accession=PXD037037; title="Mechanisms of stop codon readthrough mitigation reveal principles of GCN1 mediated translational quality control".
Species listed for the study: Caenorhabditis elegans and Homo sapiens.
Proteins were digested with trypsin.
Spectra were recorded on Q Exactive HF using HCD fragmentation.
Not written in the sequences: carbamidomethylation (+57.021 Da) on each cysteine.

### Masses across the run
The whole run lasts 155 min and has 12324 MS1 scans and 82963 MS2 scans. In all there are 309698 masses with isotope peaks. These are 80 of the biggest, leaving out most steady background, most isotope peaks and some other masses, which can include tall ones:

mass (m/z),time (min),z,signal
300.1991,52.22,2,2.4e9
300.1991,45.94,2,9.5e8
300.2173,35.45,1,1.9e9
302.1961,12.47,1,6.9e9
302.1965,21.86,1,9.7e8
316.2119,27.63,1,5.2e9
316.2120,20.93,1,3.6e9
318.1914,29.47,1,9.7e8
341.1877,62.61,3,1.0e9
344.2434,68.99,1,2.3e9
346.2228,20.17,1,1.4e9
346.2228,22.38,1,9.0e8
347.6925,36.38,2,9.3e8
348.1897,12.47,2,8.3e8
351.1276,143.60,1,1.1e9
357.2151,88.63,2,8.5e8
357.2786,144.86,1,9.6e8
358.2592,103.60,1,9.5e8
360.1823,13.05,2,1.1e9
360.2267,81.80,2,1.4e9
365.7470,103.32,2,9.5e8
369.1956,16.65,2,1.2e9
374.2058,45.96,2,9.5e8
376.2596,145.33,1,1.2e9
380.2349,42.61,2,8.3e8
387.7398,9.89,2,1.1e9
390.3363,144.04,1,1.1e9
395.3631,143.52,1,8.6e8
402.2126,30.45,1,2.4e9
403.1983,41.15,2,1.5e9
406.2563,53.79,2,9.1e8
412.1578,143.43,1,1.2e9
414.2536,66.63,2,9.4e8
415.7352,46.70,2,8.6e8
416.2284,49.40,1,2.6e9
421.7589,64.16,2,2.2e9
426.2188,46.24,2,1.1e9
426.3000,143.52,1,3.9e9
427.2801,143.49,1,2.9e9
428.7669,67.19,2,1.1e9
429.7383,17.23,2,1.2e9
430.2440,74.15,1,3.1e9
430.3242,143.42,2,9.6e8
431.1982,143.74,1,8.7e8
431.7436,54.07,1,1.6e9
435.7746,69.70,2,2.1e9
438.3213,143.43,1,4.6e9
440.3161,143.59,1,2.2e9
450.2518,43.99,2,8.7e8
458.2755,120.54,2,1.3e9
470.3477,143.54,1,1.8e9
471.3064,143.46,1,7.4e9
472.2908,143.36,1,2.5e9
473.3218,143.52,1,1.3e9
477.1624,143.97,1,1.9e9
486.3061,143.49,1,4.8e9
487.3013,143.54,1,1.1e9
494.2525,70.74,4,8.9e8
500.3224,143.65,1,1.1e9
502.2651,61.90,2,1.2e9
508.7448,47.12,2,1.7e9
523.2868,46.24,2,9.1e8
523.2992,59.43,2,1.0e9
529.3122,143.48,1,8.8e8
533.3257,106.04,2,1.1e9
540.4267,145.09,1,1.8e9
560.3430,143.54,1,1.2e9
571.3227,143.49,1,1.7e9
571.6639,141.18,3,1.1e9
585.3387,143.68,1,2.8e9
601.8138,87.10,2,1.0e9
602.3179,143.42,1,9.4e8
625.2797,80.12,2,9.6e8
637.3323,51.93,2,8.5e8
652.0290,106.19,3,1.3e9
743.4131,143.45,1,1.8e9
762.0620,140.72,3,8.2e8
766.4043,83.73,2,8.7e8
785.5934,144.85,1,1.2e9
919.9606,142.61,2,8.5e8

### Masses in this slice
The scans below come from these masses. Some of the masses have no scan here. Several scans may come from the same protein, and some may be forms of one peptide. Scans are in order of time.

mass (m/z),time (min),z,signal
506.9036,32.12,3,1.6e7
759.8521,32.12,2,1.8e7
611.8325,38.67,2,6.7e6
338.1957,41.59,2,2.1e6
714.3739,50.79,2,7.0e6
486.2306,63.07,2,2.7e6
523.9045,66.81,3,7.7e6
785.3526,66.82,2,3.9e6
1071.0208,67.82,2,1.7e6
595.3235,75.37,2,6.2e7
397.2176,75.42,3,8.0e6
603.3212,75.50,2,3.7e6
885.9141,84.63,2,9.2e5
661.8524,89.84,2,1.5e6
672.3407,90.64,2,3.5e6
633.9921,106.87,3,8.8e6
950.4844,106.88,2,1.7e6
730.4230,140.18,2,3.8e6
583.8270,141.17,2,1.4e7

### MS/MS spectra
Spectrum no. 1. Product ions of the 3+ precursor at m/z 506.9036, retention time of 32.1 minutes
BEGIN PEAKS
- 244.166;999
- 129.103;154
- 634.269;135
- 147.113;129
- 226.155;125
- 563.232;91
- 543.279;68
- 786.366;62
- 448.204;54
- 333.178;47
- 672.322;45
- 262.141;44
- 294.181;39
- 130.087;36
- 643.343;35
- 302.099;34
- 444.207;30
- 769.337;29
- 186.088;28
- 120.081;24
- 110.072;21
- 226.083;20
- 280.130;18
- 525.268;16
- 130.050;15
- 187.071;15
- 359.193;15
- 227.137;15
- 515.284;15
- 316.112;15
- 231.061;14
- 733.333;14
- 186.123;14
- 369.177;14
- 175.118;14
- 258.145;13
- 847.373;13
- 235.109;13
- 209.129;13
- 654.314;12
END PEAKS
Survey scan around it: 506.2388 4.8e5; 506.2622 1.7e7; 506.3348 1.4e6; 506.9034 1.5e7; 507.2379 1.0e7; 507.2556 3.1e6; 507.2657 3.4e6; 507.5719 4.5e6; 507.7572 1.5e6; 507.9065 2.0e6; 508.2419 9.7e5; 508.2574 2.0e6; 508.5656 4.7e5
Assignments: 129.103 y1-H2O | 634.269 y6 | 147.113 y1 | 563.232 y5 | 543.279 b5 | 786.366 b7 | 448.204 y4 | 333.178 y3 | 672.322 b6 | 262.141 y2 | 130.087 y1-NH3 | 302.099 internal ADD | 444.207 b4 | 769.337 b7-NH3 | 525.268 b5-H2O | 515.284 a5 | 316.112 internal EGE | 733.333 y7 | 258.145 b2 | 847.373 y8 | 654.314 b6-H2O
Match: KEGEVENVADDADK (secure, 99%)
Source protein: Heat shock protein 90 (hsp-90, Q18688)

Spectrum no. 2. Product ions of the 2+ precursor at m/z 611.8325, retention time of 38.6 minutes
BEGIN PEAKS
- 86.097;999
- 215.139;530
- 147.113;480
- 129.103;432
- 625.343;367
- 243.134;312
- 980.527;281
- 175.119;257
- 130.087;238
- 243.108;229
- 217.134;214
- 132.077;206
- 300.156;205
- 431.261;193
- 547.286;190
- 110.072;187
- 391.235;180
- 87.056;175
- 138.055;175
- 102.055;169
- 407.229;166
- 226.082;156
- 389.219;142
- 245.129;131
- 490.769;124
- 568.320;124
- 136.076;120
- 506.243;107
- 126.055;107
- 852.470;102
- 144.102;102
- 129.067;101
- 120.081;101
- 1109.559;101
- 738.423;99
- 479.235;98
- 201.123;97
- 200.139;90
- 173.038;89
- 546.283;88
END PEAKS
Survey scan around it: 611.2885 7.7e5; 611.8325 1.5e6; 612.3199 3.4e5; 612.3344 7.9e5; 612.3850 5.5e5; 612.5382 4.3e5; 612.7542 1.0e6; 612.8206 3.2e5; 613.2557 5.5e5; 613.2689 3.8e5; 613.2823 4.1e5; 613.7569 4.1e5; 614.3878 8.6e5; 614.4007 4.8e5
Assignments: 86.097 immonium L/I | 215.139 a2 | 147.113 y1 | 129.103 y1-H2O | 625.343 y6 | 243.134 b2 | 980.527 y10 | 130.087 y1-NH3 | 243.108 internal GAN | 300.156 b3 | 431.261 y4 | 110.072 immonium H | 87.056 immonium N | 102.055 immonium E | 490.769 y10 2+ | 568.320 y5 | 852.470 y8 | 129.067 internal GA | 738.423 y7 | 546.283 y11-H2O 2+
Match: IEGANIGHGNIK (secure, 99%)
Source protein: Integrin alpha pat-2 (pat-2, P34446)

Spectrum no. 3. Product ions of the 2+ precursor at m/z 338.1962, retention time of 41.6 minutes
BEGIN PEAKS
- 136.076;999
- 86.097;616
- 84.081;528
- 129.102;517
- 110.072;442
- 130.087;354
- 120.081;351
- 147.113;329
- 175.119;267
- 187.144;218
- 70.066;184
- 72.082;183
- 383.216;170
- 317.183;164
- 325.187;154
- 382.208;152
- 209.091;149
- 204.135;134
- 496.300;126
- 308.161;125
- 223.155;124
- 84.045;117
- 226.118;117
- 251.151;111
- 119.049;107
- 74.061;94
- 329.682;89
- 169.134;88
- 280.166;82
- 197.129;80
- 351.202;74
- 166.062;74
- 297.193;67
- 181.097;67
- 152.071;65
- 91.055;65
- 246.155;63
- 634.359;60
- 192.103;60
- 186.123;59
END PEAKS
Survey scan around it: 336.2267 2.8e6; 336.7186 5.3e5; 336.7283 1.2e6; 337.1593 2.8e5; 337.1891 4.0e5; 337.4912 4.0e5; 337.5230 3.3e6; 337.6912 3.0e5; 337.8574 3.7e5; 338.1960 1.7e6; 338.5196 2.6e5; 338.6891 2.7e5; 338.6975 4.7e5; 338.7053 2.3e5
Assignments: 84.081 immonium K-NH3 | 129.102 y1-H2O | 130.087 y1-NH3 | 120.081 immonium F | 147.113 y1 | 70.066 immonium P | 72.082 immonium V | 325.187 b4 | 204.135 y2 | 226.118 b3 | 329.682 p-NH3 2+ | 351.202 y3 | 297.193 a4 | 186.123 y2-H2O
Match: APGVFGK (probable, 95%)
Source protein: Integrin alpha pat-2 (pat-2, P34446)

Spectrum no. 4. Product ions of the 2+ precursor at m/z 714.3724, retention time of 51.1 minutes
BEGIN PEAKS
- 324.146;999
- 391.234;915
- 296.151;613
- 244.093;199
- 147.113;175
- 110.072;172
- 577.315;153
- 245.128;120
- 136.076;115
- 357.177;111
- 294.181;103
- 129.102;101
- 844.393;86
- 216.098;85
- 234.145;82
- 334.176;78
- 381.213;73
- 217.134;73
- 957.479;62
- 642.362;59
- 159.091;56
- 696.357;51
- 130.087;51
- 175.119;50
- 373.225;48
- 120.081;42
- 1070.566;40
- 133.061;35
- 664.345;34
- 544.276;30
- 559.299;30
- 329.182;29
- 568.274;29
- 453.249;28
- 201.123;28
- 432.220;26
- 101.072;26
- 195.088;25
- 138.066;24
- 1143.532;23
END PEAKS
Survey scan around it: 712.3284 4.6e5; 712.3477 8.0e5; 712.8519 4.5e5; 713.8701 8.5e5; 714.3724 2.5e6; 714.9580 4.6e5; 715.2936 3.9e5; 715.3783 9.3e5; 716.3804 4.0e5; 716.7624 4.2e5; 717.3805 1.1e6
Assignments: 244.093 b2 | 110.072 immonium H | 357.177 b3 | 844.393 y7 | 216.098 a2 | 957.479 y8 | 175.119 y1 | 1070.566 y9 | 329.182 a3 | 101.072 immonium Q
Match: DQLLISQEHSTR isolated at M+1 (favoured, 70%); alternatively something else (outside chance, 30%)
Source protein: Cubilin homolog (cubn-1, Q20911), if the peptide is right

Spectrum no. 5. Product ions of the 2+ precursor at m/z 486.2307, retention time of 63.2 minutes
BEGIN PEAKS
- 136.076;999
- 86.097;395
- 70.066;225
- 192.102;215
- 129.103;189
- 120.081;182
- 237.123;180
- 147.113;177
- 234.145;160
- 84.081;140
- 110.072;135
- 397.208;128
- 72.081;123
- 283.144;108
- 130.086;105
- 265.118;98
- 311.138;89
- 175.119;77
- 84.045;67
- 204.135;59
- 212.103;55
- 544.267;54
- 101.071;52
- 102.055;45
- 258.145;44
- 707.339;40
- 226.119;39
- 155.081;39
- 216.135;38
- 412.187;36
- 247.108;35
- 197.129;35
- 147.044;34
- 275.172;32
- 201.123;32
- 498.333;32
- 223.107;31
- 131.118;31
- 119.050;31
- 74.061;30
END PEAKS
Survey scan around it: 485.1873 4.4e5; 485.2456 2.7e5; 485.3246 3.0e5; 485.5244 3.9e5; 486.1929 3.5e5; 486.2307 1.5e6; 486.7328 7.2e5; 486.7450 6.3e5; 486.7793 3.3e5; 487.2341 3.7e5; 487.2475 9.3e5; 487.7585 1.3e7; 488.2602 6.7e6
Assignments: 136.076 immonium Y | 129.103 y1-H2O | 120.081 immonium F | 237.123 a2 | 147.113 y1 | 234.145 y2 | 84.081 immonium K-NH3 | 397.208 y3 | 283.144 internal YF-CO | 130.086 y1-NH3 | 265.118 b2 | 311.138 internal YF | 707.339 y5 | 216.135 y2-H2O | 412.187 internal TYF | 247.108 b2-H2O | 74.061 immonium T
Match: YTYFYSK (probable, 90%)
Source protein: Integrin alpha pat-2 (pat-2, P34446)

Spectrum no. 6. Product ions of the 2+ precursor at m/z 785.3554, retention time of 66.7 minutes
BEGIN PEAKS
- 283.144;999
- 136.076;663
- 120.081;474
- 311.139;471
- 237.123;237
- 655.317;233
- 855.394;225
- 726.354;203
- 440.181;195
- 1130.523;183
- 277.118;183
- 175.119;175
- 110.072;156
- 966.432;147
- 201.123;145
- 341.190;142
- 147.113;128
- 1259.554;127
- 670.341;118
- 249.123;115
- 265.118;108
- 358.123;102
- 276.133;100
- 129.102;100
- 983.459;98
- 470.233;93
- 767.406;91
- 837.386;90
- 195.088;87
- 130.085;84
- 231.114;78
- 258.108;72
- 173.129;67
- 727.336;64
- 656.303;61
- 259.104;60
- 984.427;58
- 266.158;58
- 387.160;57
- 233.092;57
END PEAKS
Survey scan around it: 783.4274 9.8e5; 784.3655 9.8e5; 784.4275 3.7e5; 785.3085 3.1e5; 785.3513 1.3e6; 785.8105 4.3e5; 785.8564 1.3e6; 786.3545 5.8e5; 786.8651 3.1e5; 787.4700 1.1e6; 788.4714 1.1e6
Assignments: 283.144 a2 | 136.076 immonium Y | 120.081 immonium F | 311.139 b2 | 655.317 y6 | 855.394 y8 | 726.354 y7 | 440.181 b3 | 1130.523 y10 | 277.118 internal FE | 110.072 immonium H | 966.432 y9-NH3 | 341.190 y3 | 147.113 y1 | 1259.554 y11 | 249.123 internal FE-CO | 276.133 internal FQ | 129.102 y1-H2O | 983.459 y9 | 470.233 y4 | 837.386 y8-H2O | 195.088 internal GH | 130.085 y1-NH3 | 258.108 internal QE
Match: YFEFQEAGQEGHK (secure, 99%)
Source protein: Probable actin-related protein 2/3 complex subunit 2 (arx-4, Q8WTM6)

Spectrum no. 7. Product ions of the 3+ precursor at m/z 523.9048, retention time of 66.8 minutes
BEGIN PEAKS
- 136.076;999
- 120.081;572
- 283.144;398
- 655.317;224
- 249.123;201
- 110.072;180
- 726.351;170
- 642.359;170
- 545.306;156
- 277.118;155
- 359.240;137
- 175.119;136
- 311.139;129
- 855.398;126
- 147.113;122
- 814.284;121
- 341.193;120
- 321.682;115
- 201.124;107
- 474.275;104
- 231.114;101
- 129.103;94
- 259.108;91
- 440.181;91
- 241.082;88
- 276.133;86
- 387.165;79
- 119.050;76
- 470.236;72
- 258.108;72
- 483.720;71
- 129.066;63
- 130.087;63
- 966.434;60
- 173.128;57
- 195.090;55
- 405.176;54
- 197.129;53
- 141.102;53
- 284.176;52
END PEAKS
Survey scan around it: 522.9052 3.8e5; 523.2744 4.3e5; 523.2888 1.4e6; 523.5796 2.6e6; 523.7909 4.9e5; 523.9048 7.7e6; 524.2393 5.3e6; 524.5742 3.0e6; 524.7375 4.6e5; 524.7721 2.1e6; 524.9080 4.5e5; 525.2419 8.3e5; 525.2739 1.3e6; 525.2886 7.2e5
The same neutral mass as scan 6, at another charge and at about the same time. Shared peaks include scan 6's b2, b3, y1, y3, y4, y6, y7 and y8.
Assignments: 136.076 immonium Y | 120.081 immonium F | 283.144 a2 | 655.317 y6 | 249.123 internal FE-CO | 110.072 immonium H | 726.351 y7 | 277.118 internal FE | 311.139 b2 | 855.398 y8 | 147.113 y1 | 341.193 y3 | 129.103 y1-H2O | 259.108 internal FE-H2O | 440.181 b3 | 276.133 internal FQ | 387.165 internal EFQ-H2O | 470.236 y4 | 258.108 internal QE | 483.720 y9-NH3 2+ | 129.066 internal AG | 130.087 y1-NH3 | 966.434 y9-NH3 | 405.176 internal EFQ
Match: YFEFQEAGQEGHK (secure, 99%)
Source protein: Probable actin-related protein 2/3 complex subunit 2 (arx-4, Q8WTM6)

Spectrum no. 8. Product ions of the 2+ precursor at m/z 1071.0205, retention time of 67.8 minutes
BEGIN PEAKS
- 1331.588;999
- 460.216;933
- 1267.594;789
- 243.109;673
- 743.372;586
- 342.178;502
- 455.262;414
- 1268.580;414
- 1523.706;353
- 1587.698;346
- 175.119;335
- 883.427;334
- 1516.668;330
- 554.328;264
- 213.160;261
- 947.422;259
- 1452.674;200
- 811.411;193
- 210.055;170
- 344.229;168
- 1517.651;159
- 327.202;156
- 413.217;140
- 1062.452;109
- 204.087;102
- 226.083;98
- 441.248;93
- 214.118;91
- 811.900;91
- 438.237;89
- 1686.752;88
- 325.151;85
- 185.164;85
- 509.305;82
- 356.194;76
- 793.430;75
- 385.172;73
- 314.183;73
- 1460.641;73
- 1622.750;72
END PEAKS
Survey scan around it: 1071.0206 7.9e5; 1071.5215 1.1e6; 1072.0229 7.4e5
Assignments: 1331.588 y13 | 460.216 y4 | 1267.594 y13-CH4SO | 243.109 internal NQ | 743.372 y7 | 342.178 internal VNQ | 455.262 b4 | 1523.706 y16-CH4SO | 1587.698 y16 | 175.119 y1 | 883.427 y9-CH4SO | 1516.668 y15 | 554.328 b5 | 213.160 b2 | 947.422 y9 | 1452.674 y15-CH4SO | 327.202 b3 | 413.217 internal NQVA | 1062.452 y10 | 441.248 internal VNQV | 214.118 internal VN | 438.237 b4-NH3 | 1686.752 y17 | 185.164 a2 | 356.194 internal QVAG | 793.430 b8-NH3 | 385.172 internal P(ox)GVD
Match: IVNQVAGQP(ox)GVDGM(ox)P(ox)GLP(ox)GDR (favoured, 70%); alternatively something else (outside chance, 30%)
Source protein: Collagen alpha-1(IV) chain (emb-9, P17139), if the peptide is right

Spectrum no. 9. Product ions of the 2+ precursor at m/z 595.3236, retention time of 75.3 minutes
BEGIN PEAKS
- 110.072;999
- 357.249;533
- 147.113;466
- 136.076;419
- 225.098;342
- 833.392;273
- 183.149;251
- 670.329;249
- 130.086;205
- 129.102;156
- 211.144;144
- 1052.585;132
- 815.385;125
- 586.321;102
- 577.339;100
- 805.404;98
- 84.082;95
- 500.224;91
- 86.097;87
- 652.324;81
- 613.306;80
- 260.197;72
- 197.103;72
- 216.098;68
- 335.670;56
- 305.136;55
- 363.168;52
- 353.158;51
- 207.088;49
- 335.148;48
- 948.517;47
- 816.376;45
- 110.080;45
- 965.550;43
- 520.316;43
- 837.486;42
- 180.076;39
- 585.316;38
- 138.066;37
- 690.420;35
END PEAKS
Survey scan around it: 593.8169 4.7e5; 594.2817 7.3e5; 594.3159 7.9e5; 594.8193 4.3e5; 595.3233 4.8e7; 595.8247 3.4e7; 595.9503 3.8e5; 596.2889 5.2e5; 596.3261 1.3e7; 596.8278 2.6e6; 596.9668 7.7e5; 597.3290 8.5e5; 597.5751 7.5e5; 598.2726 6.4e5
Assignments: 110.072 immonium H | 357.249 y3 | 147.113 y1 | 136.076 immonium Y | 225.098 b2 | 833.392 b7 | 183.149 internal PI-CO | 670.329 b6 | 130.086 y1-NH3 | 129.102 y1-H2O | 211.144 internal PI | 1052.585 y9 | 815.385 b7-H2O | 586.321 p-H2O 2+ | 577.339 y5 | 805.404 a7 | 84.082 immonium K-NH3 | 500.224 b4 | 86.097 immonium L/I | 652.324 b6-H2O | 613.306 b5 | 260.197 y2 | 197.103 a2 | 216.098 internal SQ | 335.670 b6 2+ | 363.168 internal SQF | 353.158 b3 | 207.088 b2-H2O | 335.148 b3-H2O | 948.517 y8-NH3 | 816.376 b7-NH3 | 965.550 y8 | 520.316 y4 | 837.486 y7 | 585.316 a5 | 690.420 y6
Match: HSQFIGYPIK (secure, 99%)
Source protein: Heat shock protein 90 (hsp-90, Q18688)

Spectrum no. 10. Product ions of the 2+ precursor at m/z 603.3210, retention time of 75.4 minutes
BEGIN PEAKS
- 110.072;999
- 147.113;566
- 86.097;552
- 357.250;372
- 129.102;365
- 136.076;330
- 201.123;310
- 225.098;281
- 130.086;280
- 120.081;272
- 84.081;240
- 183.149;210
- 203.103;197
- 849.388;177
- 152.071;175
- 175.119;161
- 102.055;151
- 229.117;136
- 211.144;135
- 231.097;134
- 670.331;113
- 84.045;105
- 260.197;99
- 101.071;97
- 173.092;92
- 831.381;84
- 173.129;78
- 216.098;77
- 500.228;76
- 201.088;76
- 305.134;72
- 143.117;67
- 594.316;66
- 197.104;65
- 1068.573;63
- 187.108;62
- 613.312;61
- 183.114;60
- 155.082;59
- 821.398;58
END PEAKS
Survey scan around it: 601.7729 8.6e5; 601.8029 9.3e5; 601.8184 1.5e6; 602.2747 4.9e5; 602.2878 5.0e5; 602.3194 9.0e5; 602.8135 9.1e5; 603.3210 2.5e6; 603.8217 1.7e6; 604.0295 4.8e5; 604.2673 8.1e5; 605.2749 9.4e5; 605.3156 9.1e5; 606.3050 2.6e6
Assignments: none made
Match: no reliable match

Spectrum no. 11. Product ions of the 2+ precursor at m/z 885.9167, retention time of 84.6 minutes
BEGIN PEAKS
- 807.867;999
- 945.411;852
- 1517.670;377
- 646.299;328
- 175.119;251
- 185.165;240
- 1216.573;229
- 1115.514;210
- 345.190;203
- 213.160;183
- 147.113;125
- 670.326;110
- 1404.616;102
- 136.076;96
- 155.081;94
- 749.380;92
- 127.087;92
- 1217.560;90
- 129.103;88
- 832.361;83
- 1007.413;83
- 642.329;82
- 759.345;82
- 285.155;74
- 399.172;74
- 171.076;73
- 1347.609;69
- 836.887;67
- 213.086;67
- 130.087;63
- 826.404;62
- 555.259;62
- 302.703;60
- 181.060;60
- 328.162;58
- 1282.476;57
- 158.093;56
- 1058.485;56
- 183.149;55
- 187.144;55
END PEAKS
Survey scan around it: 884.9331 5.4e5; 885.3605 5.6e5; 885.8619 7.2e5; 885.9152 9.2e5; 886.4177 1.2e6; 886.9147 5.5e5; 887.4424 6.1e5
Assignments: 807.867 y16 2+ | 945.411 y9 | 1517.670 y15 | 646.299 y6 | 175.119 y1 | 1216.573 y12 | 1115.514 y11 | 345.190 y3 | 1404.616 y14 | 155.081 internal GP | 127.087 internal GP-CO | 129.103 a2 | 832.361 y8 | 759.345 y15 2+ | 399.172 internal PP(ox)GM | 171.076 internal P(ox)G | 1347.609 y13 | 826.404 b9 | 555.259 b6 | 328.162 y3-NH3 | 158.093 y1-NH3 | 1058.485 y10
Match: VGPP(ox)GMTGLP(ox)GEP(ox)GMP(ox)GR (uncertain, 55%); alternatively VGPP(ox)GMTGLP(ox)GEPGM(ox)P(ox)GR (outside chance, 20%); alternatively something else (outside chance, 25%)
Too few site-determining ions to place the modification firmly.
Source protein: Collagen alpha-1(IV) chain (emb-9, P17139), if the peptide is right

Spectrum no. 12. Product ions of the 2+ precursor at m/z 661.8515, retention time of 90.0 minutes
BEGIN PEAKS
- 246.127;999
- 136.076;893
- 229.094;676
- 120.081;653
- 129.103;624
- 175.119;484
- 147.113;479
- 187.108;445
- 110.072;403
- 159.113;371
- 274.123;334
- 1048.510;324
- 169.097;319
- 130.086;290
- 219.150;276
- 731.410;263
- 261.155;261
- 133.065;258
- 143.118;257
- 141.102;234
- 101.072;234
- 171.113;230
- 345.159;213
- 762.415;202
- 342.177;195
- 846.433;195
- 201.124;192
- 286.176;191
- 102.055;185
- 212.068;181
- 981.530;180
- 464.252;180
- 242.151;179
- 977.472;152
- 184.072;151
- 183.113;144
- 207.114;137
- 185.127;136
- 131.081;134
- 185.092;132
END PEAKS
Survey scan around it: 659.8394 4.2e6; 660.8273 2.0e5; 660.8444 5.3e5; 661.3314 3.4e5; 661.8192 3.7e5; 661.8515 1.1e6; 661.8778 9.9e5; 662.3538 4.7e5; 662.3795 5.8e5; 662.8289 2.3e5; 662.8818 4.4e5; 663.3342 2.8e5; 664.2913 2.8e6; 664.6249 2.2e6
Assignments: 136.076 immonium Y | 229.094 b2 | 129.103 y1-H2O | 147.113 y1 | 130.086 y1-NH3 | 101.072 immonium Q | 342.177 b3 | 102.055 immonium E | 212.068 b2-NH3 | 981.530 y8
Match: NNIYTVEQLTK (probable, 90%)
Source protein: Choline/carnitine acyltransferase domain-containing protein (cpt-6, Q23066)
Looks chimeric with: CIAMDGTEGLVR, 2+, precursor 661.32. Ions: 175.119 y1 | 274.123 b2 | 345.159 b3 | 846.433 y8 | 977.472 y9 | 1048.510 y10

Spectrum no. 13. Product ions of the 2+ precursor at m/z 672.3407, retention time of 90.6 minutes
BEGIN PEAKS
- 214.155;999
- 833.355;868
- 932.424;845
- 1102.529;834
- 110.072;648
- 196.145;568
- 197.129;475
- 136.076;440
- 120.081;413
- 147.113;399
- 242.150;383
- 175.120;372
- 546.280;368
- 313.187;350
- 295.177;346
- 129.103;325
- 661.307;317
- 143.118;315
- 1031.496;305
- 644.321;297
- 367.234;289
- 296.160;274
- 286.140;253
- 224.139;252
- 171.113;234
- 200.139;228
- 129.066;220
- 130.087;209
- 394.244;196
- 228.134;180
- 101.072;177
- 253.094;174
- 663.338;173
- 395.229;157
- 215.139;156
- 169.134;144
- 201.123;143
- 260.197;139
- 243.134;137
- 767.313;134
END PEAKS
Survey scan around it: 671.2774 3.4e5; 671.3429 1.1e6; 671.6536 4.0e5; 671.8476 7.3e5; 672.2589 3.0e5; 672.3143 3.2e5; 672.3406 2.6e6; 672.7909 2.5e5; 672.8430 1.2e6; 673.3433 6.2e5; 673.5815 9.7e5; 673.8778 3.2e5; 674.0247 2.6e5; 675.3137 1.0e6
Assignments: 214.155 a2 | 833.355 y7 | 932.424 y8 | 1102.529 y10 | 242.150 b2 | 175.120 y1 | 546.280 y4 | 313.187 b3 | 295.177 b3-H2O | 661.307 y5 | 143.118 internal AV-CO | 1031.496 y9 | 296.160 b3-NH3 | 224.139 b2-H2O | 171.113 internal AV | 394.244 b4-H2O | 101.072 a1 | 663.338 p-H2O 2+ | 395.229 b4-NH3
Match: QIAVVGDDQWGR (secure, 99%)
Source protein: Integrin alpha pat-2 (pat-2, P34446)

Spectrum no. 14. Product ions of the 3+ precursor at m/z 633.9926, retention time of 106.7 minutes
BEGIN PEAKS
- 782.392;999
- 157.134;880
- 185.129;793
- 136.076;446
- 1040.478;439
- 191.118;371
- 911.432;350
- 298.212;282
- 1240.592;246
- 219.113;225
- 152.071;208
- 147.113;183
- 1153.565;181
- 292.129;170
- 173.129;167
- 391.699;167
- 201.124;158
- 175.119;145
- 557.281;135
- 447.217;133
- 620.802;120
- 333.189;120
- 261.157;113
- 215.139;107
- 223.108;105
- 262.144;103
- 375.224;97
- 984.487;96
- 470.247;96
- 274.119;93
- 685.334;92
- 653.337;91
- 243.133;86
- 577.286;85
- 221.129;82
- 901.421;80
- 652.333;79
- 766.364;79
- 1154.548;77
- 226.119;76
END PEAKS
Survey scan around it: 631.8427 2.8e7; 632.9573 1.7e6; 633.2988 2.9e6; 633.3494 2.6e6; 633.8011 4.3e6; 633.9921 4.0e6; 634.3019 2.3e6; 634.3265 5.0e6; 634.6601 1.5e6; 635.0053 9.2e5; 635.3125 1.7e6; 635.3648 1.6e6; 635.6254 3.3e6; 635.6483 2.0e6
Assignments: 782.392 y7 | 157.134 a2 | 185.129 b2 | 1040.478 y9 | 911.432 y8 | 298.212 b3 | 1240.592 y11 | 1153.565 y10 | 292.129 internal SGF | 173.129 internal SL-CO | 391.699 y7 2+ | 201.124 internal SL | 175.119 y1 | 557.281 y5 | 447.217 y8-H2O 2+ | 620.802 y11 2+ | 333.189 y3 | 215.139 internal LE-CO | 470.247 y4 | 274.119 internal SGF-H2O | 685.334 y6 | 243.133 internal LE | 577.286 y10 2+ | 766.364 y14 2+ | 226.119 internal PQ
Match: ALLASGFSLEEPQSHASR (secure, 99%)
Source protein: Heat shock protein 90 (hsp-90, Q18688)

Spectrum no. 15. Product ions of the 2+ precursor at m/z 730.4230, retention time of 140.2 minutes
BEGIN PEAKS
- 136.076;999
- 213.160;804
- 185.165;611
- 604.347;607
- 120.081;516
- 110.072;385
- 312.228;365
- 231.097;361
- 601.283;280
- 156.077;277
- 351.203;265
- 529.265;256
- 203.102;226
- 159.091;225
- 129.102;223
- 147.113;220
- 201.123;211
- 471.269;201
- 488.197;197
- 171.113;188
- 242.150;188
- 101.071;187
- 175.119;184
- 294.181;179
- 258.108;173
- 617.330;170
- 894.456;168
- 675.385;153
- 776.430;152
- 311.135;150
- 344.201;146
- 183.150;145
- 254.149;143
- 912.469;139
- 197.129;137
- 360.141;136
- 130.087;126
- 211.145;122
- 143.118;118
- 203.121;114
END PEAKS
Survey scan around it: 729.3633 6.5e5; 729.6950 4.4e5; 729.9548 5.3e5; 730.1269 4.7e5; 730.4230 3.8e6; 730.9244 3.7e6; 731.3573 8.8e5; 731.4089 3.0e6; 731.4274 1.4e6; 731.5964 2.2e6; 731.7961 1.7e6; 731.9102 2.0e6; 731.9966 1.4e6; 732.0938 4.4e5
Assignments: 213.160 b2 | 185.165 a2 | 604.347 y6 | 120.081 immonium F | 312.228 b3 | 351.203 y3 | 129.102 y1-H2O | 147.113 y1 | 101.071 immonium Q | 675.385 y7 | 776.430 y8 | 344.201 internal IVM | 254.149 internal PGV | 130.087 y1-NH3
Match: VIVMLQTAPGVFGK (secure, 98%)
Source protein: Integrin alpha pat-2 (pat-2, P34446)

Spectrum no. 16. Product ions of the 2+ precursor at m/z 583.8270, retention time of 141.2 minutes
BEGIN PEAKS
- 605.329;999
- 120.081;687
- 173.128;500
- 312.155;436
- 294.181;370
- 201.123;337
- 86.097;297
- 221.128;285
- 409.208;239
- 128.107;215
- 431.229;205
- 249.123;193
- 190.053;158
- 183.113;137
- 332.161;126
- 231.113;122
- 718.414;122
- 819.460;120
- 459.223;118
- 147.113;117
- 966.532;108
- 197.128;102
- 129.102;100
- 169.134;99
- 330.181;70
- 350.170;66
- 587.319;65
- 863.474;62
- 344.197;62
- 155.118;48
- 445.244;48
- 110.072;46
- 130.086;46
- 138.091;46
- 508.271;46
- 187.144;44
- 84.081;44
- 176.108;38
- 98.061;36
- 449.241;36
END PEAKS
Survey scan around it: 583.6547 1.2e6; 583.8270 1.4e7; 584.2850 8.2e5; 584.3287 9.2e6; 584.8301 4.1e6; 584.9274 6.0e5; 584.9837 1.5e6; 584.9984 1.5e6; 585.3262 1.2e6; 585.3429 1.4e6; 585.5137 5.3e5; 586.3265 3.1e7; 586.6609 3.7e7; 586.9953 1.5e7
Assignments: 605.329 y5 | 120.081 immonium F | 173.128 a2 | 312.155 internal PVD | 294.181 y2 | 201.123 b2 | 86.097 immonium L/I | 221.128 internal TF-CO | 409.208 y3 | 431.229 b4-H2O | 249.123 internal TF | 183.113 b2-H2O | 332.161 internal TFT-H2O | 231.113 internal TF-H2O | 718.414 y6 | 819.460 y7 | 459.223 internal PVDF | 147.113 y1 | 966.532 y8 | 197.128 internal PV | 129.102 y1-H2O | 169.134 internal PV-CO | 330.181 b3-H2O | 350.170 internal TFT | 587.319 y5-H2O | 130.086 y1-NH3 | 508.271 y4 | 84.081 immonium K-NH3 | 449.241 b4
Match: VTFTIPVDFK (secure, 99%)
Source protein: Integrin alpha pat-2 (pat-2, P34446)

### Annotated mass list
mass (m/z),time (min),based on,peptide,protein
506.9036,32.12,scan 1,KEGEVENVADDADK,hsp-90
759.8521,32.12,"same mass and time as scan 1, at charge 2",KEGEVENVADDADK,hsp-90
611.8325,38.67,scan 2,IEGANIGHGNIK,pat-2
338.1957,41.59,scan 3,APGVFGK,pat-2
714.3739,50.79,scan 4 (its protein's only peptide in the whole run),DQLLISQEHSTR isolated at M+1 (uncertain),"cubn-1, if the peptide is right (rests on one peptide)"
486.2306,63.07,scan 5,YTYFYSK,pat-2
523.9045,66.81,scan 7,YFEFQEAGQEGHK,arx-4
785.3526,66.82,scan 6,YFEFQEAGQEGHK,arx-4
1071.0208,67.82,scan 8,IVNQVAGQP(ox)GVDGM(ox)P(ox)GLP(ox)GDR (uncertain),"emb-9, if the peptide is right"
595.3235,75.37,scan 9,HSQFIGYPIK,hsp-90
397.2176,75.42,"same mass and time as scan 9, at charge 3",HSQFIGYPIK,hsp-90
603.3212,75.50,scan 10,unknown,-
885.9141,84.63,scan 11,VGPP(ox)GMTGLP(ox)GEP(ox)GMP(ox)GR (uncertain),"emb-9, if the peptide is right"
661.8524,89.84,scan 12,NNIYTVEQLTK,cpt-6
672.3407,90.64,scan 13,QIAVVGDDQWGR,pat-2
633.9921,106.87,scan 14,ALLASGFSLEEPQSHASR,hsp-90
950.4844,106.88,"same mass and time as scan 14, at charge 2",ALLASGFSLEEPQSHASR,hsp-90
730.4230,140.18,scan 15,VIVMLQTAPGVFGK,pat-2
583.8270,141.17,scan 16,VTFTIPVDFK,pat-2

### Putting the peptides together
- Scans 1, 9 and 14: 3 peptides of Heat shock protein 90 (hsp-90, Q18688). These scans cover residues 198-207, 232-245 and 640-657 of its 702 residues.
- Scans 2, 3, 5, 13, 15 and 16: 6 peptides of Integrin alpha pat-2 (pat-2, P34446). These scans cover residues 143-149, 350-375, 427-438 and 790-799 of its 1226 residues.